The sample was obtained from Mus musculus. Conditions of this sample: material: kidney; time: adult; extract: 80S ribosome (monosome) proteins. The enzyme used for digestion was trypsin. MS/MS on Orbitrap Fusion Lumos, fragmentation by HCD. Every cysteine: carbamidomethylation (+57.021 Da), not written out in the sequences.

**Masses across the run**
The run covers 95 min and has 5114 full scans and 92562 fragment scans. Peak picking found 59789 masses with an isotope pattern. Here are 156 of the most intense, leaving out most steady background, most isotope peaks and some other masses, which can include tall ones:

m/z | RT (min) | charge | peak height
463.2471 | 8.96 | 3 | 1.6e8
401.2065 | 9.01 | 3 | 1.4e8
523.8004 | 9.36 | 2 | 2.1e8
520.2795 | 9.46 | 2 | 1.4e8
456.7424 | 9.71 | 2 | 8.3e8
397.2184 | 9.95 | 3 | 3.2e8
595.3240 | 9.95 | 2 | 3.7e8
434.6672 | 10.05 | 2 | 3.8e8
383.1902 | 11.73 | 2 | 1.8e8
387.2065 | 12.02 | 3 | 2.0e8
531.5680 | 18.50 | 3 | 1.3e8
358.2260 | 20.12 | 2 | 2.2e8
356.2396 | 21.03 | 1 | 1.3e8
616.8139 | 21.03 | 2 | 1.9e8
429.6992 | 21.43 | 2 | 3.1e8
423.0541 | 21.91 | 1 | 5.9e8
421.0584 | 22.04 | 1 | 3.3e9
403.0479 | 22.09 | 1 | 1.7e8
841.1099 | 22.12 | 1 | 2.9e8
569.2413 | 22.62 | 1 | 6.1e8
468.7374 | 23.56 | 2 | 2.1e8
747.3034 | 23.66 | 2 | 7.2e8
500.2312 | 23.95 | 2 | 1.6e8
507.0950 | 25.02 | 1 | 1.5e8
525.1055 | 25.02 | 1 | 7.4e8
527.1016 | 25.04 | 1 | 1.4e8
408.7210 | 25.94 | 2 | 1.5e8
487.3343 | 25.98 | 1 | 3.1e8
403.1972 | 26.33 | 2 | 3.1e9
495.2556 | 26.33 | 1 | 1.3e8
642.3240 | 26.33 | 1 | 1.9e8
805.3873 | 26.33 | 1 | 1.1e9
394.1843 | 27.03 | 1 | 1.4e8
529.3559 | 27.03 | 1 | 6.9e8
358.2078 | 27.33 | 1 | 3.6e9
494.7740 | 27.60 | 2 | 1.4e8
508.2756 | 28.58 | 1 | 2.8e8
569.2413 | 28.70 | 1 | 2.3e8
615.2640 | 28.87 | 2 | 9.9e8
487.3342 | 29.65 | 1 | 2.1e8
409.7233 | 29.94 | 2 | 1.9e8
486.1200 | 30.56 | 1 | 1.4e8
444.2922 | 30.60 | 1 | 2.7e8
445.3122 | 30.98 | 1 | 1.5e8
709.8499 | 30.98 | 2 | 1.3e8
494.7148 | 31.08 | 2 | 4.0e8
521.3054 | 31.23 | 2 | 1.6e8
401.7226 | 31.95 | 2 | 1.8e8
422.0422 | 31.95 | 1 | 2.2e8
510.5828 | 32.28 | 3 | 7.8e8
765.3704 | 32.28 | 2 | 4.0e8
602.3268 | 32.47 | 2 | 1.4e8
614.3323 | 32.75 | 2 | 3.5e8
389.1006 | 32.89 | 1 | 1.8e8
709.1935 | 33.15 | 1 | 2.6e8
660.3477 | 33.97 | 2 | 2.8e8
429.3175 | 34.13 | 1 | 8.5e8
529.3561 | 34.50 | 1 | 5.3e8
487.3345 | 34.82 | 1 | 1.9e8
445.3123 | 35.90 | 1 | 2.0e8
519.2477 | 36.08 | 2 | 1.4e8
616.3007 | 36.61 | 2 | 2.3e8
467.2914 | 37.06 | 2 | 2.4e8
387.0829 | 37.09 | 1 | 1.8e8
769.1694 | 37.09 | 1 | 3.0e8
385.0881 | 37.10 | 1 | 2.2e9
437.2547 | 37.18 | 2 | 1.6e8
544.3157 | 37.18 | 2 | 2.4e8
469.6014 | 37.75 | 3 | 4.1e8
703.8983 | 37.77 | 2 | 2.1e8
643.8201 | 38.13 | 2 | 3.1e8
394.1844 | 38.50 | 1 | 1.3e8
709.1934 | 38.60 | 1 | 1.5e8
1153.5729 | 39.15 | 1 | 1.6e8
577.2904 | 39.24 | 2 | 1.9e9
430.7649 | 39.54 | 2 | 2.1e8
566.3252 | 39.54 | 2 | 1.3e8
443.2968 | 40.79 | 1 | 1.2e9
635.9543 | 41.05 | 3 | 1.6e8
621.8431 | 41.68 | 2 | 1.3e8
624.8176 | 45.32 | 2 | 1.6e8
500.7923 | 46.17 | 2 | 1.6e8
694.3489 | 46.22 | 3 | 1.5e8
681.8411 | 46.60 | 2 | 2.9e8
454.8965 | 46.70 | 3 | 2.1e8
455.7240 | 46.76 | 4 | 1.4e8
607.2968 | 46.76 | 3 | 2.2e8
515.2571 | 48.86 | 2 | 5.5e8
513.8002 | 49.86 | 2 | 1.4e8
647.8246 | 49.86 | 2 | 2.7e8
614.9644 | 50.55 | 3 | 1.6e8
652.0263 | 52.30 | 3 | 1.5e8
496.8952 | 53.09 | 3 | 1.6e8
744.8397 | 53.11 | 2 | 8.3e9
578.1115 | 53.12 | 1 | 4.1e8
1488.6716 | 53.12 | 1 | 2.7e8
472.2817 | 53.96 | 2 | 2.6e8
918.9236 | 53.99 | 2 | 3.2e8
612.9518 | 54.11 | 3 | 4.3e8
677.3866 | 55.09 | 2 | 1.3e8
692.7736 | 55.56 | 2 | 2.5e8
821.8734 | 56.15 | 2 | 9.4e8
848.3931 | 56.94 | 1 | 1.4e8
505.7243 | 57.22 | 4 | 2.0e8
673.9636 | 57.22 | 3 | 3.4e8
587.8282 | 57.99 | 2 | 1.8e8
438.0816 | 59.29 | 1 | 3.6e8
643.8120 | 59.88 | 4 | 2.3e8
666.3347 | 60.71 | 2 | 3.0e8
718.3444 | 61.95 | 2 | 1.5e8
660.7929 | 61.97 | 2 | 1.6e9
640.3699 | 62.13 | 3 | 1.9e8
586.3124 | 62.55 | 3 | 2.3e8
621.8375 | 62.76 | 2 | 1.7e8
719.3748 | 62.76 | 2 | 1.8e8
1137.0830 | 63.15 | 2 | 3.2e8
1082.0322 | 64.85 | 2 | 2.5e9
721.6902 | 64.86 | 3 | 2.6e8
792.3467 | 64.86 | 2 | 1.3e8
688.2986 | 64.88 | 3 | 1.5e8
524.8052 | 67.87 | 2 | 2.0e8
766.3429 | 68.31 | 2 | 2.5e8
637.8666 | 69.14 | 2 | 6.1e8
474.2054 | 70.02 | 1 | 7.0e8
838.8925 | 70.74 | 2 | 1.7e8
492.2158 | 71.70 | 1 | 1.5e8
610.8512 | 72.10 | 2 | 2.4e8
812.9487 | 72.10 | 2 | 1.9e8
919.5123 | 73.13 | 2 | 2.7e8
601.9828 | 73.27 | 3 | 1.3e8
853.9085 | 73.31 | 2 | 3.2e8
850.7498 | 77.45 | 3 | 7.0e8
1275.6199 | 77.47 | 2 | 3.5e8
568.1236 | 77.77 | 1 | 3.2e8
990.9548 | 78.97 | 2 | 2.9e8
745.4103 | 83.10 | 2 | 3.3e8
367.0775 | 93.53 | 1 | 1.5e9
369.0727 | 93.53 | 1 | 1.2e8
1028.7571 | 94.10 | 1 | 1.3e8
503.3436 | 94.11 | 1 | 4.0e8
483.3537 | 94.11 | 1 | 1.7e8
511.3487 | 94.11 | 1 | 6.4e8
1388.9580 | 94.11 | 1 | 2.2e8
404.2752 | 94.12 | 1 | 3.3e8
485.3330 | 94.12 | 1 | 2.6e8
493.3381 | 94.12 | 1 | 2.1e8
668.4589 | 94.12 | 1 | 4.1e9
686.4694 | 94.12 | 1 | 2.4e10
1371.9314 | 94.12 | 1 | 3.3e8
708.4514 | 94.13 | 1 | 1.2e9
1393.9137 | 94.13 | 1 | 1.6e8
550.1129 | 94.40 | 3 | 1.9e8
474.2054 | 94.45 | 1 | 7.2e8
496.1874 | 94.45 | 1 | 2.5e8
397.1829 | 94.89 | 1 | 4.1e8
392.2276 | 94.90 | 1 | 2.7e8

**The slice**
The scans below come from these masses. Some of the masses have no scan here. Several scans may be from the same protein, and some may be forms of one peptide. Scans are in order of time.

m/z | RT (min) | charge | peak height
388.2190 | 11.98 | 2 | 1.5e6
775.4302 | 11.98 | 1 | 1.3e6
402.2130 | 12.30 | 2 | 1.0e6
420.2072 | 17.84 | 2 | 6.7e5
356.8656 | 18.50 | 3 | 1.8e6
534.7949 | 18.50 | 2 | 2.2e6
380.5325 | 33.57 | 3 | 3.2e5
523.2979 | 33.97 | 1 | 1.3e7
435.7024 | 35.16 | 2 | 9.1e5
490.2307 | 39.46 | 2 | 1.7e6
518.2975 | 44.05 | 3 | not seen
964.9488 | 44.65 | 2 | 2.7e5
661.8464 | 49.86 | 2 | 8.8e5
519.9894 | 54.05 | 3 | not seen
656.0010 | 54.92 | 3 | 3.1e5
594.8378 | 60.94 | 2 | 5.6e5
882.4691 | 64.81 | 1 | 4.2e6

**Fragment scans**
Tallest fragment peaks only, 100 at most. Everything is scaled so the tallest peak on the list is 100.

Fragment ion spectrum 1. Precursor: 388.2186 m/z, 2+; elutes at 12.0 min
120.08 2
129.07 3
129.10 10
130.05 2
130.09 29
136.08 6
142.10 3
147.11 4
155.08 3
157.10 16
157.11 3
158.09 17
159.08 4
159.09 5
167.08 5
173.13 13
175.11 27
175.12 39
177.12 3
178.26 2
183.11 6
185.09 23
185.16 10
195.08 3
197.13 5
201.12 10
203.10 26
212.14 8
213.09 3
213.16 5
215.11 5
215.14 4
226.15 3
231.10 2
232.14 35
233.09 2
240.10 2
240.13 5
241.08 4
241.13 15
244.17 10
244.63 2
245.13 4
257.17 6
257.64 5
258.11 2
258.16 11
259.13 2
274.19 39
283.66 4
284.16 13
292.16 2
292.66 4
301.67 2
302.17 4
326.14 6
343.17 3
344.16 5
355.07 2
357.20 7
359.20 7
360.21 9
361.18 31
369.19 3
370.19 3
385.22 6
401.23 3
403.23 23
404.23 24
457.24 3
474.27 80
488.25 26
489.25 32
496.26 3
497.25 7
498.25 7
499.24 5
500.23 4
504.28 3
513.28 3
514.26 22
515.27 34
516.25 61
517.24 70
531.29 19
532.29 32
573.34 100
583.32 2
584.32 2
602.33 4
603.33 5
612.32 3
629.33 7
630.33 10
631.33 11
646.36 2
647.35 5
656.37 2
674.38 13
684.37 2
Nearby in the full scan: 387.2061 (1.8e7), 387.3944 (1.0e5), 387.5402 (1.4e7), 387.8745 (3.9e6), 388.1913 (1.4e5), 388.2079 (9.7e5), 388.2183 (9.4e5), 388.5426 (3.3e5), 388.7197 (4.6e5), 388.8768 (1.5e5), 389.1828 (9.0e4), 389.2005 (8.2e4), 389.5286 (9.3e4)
Peptide matches:
#1 TTVIEGR [secure]
Source protein: Large ribosomal subunit protein mL66 (Mrps18a, Q99N85)
Interpreted peaks: 157.11 y1-H2O; 158.09 y1-NH3; 175.11 a2; 175.12 y1; 185.09 b2-H2O; 203.10 b2; 215.11 y2-NH3; 232.14 y2; 284.16 b3-H2O; 302.17 b3; 343.17 y3-H2O; 344.16 y3-NH3; 361.18 y3; 457.24 y4-NH3; 474.27 y4; 573.34 y5; 656.37 y6-H2O; 674.38 y6

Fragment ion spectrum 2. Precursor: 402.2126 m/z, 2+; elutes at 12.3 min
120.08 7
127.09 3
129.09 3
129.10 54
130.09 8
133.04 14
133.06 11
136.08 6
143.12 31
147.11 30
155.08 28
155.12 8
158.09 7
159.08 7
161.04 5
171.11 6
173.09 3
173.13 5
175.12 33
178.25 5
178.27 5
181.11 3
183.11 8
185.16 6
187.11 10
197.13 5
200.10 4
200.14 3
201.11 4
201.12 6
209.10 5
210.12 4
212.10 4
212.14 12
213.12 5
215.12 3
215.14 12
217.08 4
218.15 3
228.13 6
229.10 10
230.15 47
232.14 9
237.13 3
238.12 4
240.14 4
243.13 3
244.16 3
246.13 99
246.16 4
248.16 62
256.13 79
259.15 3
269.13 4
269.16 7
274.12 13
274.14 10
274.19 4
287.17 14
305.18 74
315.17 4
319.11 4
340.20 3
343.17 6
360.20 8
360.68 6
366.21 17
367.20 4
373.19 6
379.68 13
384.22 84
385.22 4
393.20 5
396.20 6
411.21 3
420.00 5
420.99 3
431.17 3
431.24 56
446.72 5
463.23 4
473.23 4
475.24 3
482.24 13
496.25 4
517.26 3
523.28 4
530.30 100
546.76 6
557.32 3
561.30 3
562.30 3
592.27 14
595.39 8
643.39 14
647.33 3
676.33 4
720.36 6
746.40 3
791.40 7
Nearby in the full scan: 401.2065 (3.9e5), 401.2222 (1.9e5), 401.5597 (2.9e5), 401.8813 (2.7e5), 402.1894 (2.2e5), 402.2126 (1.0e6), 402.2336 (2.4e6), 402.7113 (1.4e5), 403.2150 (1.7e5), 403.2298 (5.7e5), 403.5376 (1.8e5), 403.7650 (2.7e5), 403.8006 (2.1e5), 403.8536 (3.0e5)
Peptide matches:
#1 CLVAQGR [secure]
Source protein: Polypeptide N-acetylgalactosaminyltransferase 11 (Galnt11, Q921L8)
Interpreted peaks: 133.04 a1; 158.09 y1-NH3; 175.12 y1; 215.12 y2-NH3; 232.14 y2; 246.13 a2; 274.12 b2; 343.17 y3-NH3; 360.20 y3; 373.19 b3; 431.24 y4; 530.30 y5; 643.39 y6

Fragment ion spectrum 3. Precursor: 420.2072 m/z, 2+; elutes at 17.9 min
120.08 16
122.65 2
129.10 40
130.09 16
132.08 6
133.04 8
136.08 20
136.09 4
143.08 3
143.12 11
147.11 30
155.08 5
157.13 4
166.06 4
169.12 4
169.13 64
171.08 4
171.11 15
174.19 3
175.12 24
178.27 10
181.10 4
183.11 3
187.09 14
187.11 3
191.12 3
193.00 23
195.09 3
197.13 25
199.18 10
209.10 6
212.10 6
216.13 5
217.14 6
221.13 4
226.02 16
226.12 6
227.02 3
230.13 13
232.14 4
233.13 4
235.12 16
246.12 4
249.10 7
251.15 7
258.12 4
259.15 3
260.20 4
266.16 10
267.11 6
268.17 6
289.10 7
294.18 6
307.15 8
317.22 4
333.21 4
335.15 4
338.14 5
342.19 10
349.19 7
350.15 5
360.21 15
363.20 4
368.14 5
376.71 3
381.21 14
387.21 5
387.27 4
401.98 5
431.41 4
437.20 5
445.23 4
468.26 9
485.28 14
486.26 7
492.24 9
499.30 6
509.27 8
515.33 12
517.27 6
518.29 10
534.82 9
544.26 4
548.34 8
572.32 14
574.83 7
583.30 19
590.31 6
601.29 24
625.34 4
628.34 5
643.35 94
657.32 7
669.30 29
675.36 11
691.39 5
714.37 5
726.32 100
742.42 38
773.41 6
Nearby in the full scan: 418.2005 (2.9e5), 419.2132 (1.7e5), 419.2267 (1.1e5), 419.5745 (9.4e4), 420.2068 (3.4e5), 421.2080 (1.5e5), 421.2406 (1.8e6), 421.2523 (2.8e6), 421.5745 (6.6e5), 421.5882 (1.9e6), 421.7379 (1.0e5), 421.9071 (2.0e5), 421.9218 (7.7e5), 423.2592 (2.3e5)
Peptide matches:
#1 LGCQSFK [probable]
Source protein: Polypeptide N-acetylgalactosaminyltransferase 11 (Galnt11, Q921L8)
Interpreted peaks: 120.08 immonium F; 129.10 y1-H2O; 130.09 y1-NH3; 133.04 immonium C(cam); 143.12 a2; 147.11 y1; 171.11 b2; 294.18 y2; 335.15 y5 2+; 363.20 y3-H2O; 381.21 y3; 492.24 y4-NH3; 509.27 y4; 669.30 y5; 726.32 y6

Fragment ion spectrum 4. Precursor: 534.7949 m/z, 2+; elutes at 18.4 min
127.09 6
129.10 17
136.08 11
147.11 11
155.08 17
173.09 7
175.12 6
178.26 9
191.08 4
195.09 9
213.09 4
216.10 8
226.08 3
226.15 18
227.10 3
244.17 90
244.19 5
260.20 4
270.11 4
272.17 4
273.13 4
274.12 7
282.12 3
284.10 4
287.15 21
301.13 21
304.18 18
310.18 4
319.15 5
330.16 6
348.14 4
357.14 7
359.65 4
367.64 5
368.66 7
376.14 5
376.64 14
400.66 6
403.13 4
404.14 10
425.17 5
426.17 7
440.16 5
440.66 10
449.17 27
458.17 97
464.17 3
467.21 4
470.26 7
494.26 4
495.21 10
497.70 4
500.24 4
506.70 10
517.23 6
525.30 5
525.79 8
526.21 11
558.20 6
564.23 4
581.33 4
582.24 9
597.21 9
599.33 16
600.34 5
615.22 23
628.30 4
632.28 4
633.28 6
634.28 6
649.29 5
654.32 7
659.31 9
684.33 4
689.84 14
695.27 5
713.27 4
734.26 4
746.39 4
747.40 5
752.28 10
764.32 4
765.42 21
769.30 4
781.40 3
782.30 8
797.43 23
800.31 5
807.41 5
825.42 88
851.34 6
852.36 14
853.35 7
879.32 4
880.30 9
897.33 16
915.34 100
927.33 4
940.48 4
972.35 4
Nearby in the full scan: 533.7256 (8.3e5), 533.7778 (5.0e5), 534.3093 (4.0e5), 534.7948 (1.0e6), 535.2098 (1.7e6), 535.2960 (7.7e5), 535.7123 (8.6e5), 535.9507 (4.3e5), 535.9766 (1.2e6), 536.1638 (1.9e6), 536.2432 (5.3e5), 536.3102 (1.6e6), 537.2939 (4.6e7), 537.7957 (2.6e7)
Peptide matches:
#1 FRPPTPEPK [secure]
Source protein: Large ribosomal subunit protein mL45 (Mrpl45, Q9D0Q7)
Interpreted peaks: 129.10 y1-H2O; 147.11 y1; 226.15 y2-H2O; 244.17 y2; 287.15 b2-NH3; 304.18 b2; 470.26 y4; 525.79 precursor-H2O 2+; 599.33 b5; 747.40 y7-H2O; 765.42 y7; 797.43 a7; 807.41 b7-H2O; 825.42 b7

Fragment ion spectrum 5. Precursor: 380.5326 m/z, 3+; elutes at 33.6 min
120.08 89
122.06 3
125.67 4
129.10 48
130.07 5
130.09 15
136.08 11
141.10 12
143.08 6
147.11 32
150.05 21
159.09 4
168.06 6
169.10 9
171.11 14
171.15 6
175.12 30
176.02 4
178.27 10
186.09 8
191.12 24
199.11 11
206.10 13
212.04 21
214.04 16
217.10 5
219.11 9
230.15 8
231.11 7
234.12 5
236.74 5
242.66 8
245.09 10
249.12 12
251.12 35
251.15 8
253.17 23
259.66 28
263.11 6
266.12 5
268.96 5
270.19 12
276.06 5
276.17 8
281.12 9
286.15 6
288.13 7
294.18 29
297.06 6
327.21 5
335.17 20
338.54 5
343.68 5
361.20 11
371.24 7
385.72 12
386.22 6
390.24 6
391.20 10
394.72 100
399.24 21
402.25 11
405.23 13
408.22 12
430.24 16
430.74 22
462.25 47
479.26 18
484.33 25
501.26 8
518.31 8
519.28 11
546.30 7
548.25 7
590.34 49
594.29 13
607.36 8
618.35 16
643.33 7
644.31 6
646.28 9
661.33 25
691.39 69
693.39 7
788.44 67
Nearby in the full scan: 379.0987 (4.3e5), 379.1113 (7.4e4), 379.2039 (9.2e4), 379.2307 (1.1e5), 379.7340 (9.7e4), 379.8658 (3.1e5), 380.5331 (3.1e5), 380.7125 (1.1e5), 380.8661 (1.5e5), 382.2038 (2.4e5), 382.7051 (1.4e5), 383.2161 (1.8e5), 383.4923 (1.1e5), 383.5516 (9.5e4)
Peptide matches:
#1 IREFDANFK [secure]
Source protein: Large ribosomal subunit protein mL45 (Mrpl45, Q9D0Q7)
Interpreted peaks: 120.08 immonium F; 129.10 y1-H2O; 130.09 y1-NH3; 147.11 y1; 191.12 b3-H2O 2+; 253.17 b2-NH3; 270.19 b2; 276.17 y2-H2O; 294.18 y2; 371.24 a3; 391.20 y3-NH3; 399.24 b3; 408.22 y3; 479.26 y4; 518.31 a4; 546.30 b4; 548.25 internal REFD; 594.29 y5; 643.33 b5-H2O; 661.33 b5
Further peaks fit a co-eluting peptide: MFAPTKTWR (3+), giving 175.12 y1; 361.20 y2; 462.25 y3; 590.34 y4; 691.39 y5; 788.44 y6

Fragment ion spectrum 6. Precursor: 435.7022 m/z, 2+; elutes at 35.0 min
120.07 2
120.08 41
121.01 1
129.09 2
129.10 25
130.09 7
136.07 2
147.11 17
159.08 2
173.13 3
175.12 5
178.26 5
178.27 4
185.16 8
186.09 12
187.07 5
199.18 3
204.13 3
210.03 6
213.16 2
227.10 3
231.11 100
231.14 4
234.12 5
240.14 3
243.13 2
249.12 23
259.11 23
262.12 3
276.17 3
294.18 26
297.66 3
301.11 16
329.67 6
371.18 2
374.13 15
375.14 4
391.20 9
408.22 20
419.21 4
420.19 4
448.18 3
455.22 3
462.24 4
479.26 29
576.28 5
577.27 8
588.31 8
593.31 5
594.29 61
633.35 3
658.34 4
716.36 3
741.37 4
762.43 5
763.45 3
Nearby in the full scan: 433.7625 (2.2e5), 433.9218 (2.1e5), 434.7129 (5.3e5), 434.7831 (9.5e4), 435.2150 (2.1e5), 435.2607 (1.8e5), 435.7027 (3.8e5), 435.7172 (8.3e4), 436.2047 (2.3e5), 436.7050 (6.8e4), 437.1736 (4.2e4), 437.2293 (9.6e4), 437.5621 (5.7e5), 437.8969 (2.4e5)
Compared with scan 5, the neutral mass is about 269.19 Da lighter. Shared peaks include scan 5's y1, y2, y3, y4 and y5.
Peptide matches:
#1 EFDANFK [secure]
Source protein: Large ribosomal subunit protein mL45 (Mrpl45, Q9D0Q7)
Interpreted peaks: 120.08 immonium F; 129.10 y1-H2O; 130.09 y1-NH3; 147.11 y1; 159.08 internal DA-CO; 187.07 internal DA; 234.12 internal NF-CO; 240.14 y4 2+; 249.12 a2; 259.11 b2-H2O; 262.12 internal NF; 276.17 y2-H2O; 294.18 y2; 301.11 internal DAN; 371.18 y6 2+; 374.13 b3-H2O; 391.20 y3-NH3; 408.22 y3; 448.18 internal FDAN; 462.24 y4-NH3; 479.26 y4; 576.28 y5-H2O; 577.27 y5-NH3; 594.29 y5; 741.37 y6

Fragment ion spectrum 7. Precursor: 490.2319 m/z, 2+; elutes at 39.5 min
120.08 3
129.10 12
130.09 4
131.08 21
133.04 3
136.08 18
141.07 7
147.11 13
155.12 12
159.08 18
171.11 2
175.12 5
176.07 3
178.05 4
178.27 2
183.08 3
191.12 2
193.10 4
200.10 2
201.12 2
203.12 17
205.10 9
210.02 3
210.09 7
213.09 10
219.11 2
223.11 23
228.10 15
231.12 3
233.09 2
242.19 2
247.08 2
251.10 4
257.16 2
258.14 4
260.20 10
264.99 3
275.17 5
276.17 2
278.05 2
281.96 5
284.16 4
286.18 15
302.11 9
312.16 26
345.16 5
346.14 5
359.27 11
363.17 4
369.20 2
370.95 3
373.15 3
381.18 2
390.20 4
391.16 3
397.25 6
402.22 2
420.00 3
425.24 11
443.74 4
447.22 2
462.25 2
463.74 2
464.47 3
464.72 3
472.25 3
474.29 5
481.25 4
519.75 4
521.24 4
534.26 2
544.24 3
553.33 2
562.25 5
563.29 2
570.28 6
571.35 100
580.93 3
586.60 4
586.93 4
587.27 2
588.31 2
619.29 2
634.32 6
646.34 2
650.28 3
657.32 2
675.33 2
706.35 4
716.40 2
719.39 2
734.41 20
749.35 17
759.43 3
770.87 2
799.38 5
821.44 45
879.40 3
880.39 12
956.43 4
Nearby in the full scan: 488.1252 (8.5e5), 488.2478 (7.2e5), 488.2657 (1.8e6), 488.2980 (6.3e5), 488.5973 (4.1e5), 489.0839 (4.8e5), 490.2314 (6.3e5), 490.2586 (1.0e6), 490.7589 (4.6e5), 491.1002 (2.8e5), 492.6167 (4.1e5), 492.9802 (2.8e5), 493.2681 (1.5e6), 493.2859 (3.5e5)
Peptide matches:
#1 VMDLMDQK [probable]
Source protein: Polypeptide N-acetylgalactosaminyltransferase 11 (Galnt11, Q921L8)
Interpreted peaks: 129.10 y1-H2O; 130.09 y1-NH3; 147.11 y1; 203.12 a2; 231.12 b2; 257.16 y2-H2O; 258.14 y2-NH3; 275.17 y2; 346.14 b3; 390.20 y3; 521.24 y4; 634.32 y5; 749.35 y6; 880.39 y7

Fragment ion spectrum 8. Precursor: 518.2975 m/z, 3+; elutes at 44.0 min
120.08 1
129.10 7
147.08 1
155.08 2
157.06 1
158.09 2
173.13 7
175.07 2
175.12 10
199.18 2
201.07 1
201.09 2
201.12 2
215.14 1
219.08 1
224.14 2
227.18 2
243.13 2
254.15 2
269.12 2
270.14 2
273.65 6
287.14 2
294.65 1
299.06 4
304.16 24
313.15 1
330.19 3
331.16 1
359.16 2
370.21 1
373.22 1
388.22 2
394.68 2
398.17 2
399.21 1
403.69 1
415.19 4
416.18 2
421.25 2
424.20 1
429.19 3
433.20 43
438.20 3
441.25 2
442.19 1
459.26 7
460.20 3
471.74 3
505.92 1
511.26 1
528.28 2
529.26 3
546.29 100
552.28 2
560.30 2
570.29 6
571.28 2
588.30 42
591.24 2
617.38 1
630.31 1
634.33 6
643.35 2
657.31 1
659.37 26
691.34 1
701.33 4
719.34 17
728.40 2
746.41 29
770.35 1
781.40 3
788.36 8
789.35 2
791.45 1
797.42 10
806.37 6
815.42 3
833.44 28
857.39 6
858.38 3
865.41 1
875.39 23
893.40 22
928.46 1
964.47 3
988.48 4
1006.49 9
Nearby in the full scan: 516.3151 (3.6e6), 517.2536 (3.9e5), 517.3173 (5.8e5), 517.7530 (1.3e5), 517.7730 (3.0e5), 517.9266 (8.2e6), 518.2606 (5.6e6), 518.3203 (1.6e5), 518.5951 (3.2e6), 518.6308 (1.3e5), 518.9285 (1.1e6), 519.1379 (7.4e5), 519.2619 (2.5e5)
Peptide matches: no reliable match

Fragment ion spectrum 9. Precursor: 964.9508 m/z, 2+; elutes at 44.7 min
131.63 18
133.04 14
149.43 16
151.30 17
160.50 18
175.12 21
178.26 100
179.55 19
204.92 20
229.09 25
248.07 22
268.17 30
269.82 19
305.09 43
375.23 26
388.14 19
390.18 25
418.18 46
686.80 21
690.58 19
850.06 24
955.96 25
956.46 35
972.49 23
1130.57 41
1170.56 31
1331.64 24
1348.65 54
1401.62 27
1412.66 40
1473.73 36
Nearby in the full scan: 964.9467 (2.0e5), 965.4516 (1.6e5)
Peptide matches:
#1 CSGLVNQSNM(ox)YGQVTVR [probable]
Source protein: Large ribosomal subunit protein mL45 (Mrpl45, Q9D0Q7)
Interpreted peaks: 133.04 a1; 175.12 y1; 248.07 b2; 305.09 b3; 375.23 y3; 390.18 a4; 418.18 b4; 1170.56 y10; 1348.65 y12-CH4SO; 1412.66 y12

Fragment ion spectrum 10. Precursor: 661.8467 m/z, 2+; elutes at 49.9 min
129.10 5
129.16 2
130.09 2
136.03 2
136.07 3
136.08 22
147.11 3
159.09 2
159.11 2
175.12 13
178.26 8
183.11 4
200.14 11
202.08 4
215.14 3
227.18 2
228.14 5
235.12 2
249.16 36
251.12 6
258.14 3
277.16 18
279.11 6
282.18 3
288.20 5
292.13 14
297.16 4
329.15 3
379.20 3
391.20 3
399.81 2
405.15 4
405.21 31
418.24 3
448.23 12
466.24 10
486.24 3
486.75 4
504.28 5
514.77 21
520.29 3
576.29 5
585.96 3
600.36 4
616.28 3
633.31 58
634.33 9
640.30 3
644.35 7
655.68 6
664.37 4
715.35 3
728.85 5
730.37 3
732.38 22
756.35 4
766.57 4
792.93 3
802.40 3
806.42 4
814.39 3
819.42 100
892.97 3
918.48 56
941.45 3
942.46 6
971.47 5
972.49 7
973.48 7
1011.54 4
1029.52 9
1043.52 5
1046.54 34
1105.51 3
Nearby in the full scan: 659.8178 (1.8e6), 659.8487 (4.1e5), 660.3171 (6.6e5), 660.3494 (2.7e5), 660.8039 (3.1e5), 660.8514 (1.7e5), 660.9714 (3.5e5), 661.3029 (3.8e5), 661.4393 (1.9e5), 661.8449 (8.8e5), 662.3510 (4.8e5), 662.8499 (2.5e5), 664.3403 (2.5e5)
Peptide matches:
#1 LYQVSVGQCLR [secure]
Source protein: Polypeptide N-acetylgalactosaminyltransferase 11 (Galnt11, Q921L8)
Interpreted peaks: 136.08 immonium Y; 175.12 y1; 200.14 internal QV-CO; 228.14 internal QV; 249.16 a2; 277.16 b2; 288.20 y2; 292.13 internal YQ; 391.20 internal YQV; 405.21 b3; 504.28 b4; 514.77 y9-H2O 2+; 576.29 y4; 616.28 y5-NH3; 633.31 y5; 715.35 y6-NH3; 732.38 y6; 819.42 y7; 918.48 y8; 1029.52 y9-NH3; 1046.54 y9

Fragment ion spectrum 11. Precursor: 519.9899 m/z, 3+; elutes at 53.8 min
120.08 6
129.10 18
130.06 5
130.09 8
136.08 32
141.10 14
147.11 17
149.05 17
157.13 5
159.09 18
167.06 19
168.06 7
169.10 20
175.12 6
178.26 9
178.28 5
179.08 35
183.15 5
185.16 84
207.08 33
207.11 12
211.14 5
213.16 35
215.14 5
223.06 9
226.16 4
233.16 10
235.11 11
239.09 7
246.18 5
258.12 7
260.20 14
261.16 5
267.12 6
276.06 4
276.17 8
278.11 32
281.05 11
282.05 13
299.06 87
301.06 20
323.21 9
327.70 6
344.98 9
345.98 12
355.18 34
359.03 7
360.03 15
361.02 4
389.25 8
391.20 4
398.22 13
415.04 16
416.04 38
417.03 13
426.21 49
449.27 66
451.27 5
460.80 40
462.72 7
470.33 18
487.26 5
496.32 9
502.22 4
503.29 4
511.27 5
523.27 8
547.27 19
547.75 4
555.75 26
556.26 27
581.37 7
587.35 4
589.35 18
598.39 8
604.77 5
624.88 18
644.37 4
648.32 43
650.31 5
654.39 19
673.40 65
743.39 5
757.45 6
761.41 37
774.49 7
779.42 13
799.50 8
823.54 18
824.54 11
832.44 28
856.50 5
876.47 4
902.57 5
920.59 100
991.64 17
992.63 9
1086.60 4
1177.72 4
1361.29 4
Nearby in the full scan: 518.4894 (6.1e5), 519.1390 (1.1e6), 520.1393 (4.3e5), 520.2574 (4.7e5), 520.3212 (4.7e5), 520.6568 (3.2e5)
Peptide matches:
#1 IVPAWAPPKQPILK [secure]
Source protein: Large ribosomal subunit protein mL45 (Mrpl45, Q9D0Q7)
Interpreted peaks: 129.10 y1-H2O; 130.09 y1-NH3; 147.11 y1; 159.09 immonium W; 185.16 a2; 213.16 b2; 260.20 y2; 323.21 internal PPK; 355.18 internal PAW; 426.21 internal PAWA; 449.27 y12 3+; 451.27 internal PPKQ; 460.80 y8 2+; 470.33 y4; 496.32 y9 2+; 523.27 internal PAWAP; 581.37 y5-NH3; 589.35 y10 2+; 598.39 y5; 624.88 y11 2+; 673.40 y12 2+; 823.54 y7; 920.59 y8; 991.64 y9; 1177.72 y10

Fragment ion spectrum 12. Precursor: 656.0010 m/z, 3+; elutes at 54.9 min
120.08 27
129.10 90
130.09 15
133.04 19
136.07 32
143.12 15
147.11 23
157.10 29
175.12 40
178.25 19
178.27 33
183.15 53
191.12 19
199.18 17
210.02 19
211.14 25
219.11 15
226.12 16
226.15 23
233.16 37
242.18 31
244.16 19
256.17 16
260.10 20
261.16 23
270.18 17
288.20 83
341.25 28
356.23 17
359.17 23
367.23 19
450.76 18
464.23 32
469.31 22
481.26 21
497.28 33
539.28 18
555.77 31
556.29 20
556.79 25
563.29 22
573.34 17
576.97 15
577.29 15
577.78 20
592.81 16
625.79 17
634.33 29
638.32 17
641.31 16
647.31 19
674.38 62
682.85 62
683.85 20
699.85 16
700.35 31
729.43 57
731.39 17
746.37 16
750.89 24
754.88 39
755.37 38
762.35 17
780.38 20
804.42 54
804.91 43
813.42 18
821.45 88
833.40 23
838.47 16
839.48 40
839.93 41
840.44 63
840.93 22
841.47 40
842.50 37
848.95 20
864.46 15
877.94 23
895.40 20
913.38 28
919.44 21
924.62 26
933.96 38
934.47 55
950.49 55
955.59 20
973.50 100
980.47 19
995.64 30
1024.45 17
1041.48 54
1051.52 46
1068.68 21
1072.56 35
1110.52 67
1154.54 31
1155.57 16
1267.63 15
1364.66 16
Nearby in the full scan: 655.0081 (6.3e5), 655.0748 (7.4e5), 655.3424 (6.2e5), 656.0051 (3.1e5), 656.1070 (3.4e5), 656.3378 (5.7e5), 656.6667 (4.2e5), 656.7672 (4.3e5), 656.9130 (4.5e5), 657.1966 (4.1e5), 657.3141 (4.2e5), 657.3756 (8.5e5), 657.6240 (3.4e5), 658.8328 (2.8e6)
Peptide matches:
#1 VGMAVGSPLLKDNVCYSR [secure]
Source protein: Large ribosomal subunit protein mL66 (Mrps18a, Q99N85)
Interpreted peaks: 129.10 a2; 133.04 immonium C(cam); 136.07 immonium Y; 157.10 b2; 175.12 y1; 260.10 internal GMA; 359.17 b4; 577.78 y9 2+; 634.33 y10 2+; 682.85 y11 2+; 746.37 y13-NH3 2+; 754.88 y13 2+; 804.42 y14 2+; 839.93 y15 2+; 913.38 y7; 933.96 y17 2+; 1024.45 y8-NH3; 1041.48 y8; 1267.63 y10
Further peaks fit a co-eluting peptide: TTCEFTGDILR (2+), giving 288.20 y2; 573.34 y5; 674.38 y6; 821.45 y7; 950.49 y8; 1110.52 y9

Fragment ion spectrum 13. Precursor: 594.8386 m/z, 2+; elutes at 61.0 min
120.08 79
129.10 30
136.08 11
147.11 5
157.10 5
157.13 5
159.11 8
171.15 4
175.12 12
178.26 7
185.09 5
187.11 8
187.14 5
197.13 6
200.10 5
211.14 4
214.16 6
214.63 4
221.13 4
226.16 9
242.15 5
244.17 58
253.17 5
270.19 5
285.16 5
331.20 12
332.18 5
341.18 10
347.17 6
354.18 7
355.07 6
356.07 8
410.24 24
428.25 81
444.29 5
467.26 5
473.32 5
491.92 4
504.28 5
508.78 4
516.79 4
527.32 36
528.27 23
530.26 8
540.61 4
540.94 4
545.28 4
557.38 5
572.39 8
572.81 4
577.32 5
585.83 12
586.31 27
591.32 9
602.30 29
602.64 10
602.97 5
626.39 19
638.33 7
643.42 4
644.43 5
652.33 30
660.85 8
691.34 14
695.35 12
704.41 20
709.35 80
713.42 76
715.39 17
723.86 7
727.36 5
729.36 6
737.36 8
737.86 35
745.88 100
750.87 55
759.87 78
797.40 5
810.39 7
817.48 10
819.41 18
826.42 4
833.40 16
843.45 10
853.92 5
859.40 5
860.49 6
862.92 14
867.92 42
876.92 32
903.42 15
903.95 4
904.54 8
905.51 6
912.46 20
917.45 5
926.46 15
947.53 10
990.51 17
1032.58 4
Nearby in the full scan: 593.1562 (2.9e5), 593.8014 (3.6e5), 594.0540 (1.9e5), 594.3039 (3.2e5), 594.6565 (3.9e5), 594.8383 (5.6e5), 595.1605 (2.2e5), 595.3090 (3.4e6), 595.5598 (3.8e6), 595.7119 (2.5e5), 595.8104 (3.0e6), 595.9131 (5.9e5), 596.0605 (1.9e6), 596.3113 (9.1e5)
Peptide matches:
#1 (carb)-IQSILSSGGKR [uncertain]
Source protein: Ganglioside GM2 activator (Gm2a, Q60648), if the peptide is right
Interpreted peaks: 129.10 a1; 157.10 b1; 175.12 y1; 285.16 b2; 354.18 b3-H2O; 467.26 b4-H2O; 504.28 y5; 516.79 y10 2+; 585.83 precursor-H2O 2+; 591.32 y6; 704.41 y7; 817.48 y8; 1032.58 y10

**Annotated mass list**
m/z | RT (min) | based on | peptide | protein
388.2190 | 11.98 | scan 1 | TTVIEGR | Mrps18a
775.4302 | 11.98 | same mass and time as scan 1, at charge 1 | TTVIEGR | Mrps18a
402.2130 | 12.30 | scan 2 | CLVAQGR | Galnt11
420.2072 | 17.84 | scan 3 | LGCQSFK | Galnt11
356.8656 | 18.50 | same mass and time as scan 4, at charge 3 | FRPPTPEPK | Mrpl45
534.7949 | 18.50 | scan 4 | FRPPTPEPK | Mrpl45
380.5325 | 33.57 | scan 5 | IREFDANFK | Mrpl45
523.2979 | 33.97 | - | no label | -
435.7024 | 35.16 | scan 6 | EFDANFK | Mrpl45
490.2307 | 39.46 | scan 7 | VMDLMDQK | Galnt11
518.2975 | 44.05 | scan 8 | no label | -
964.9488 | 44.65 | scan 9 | CSGLVNQSNM(ox)YGQVTVR | Mrpl45
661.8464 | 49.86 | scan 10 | LYQVSVGQCLR | Galnt11
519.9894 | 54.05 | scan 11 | IVPAWAPPKQPILK | Mrpl45
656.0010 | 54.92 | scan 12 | VGMAVGSPLLKDNVCYSR | Mrps18a
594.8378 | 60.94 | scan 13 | (carb)-IQSILSSGGKR (only a guess) | Gm2a, if the peptide is right
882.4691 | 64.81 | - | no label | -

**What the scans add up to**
- Scans 1 and 12: 2 peptides of Large ribosomal subunit protein mL66 (Mrps18a, Q99N85). These scans cover residues 46-52 and 172-189 of its 196 residues.
- Scans 2, 3, 7 and 10: 4 peptides of Polypeptide N-acetylgalactosaminyltransferase 11 (Galnt11, Q921L8). These scans cover residues 439-445, 493-499 and 570-588 of its 608 residues.
- Scans 4, 5, 6, 9 and 11: 5 peptides of Large ribosomal subunit protein mL45 (Mrpl45, Q9D0Q7). These scans cover residues 41-49, 125-133, 199-215 and 265-278 of its 306 residues.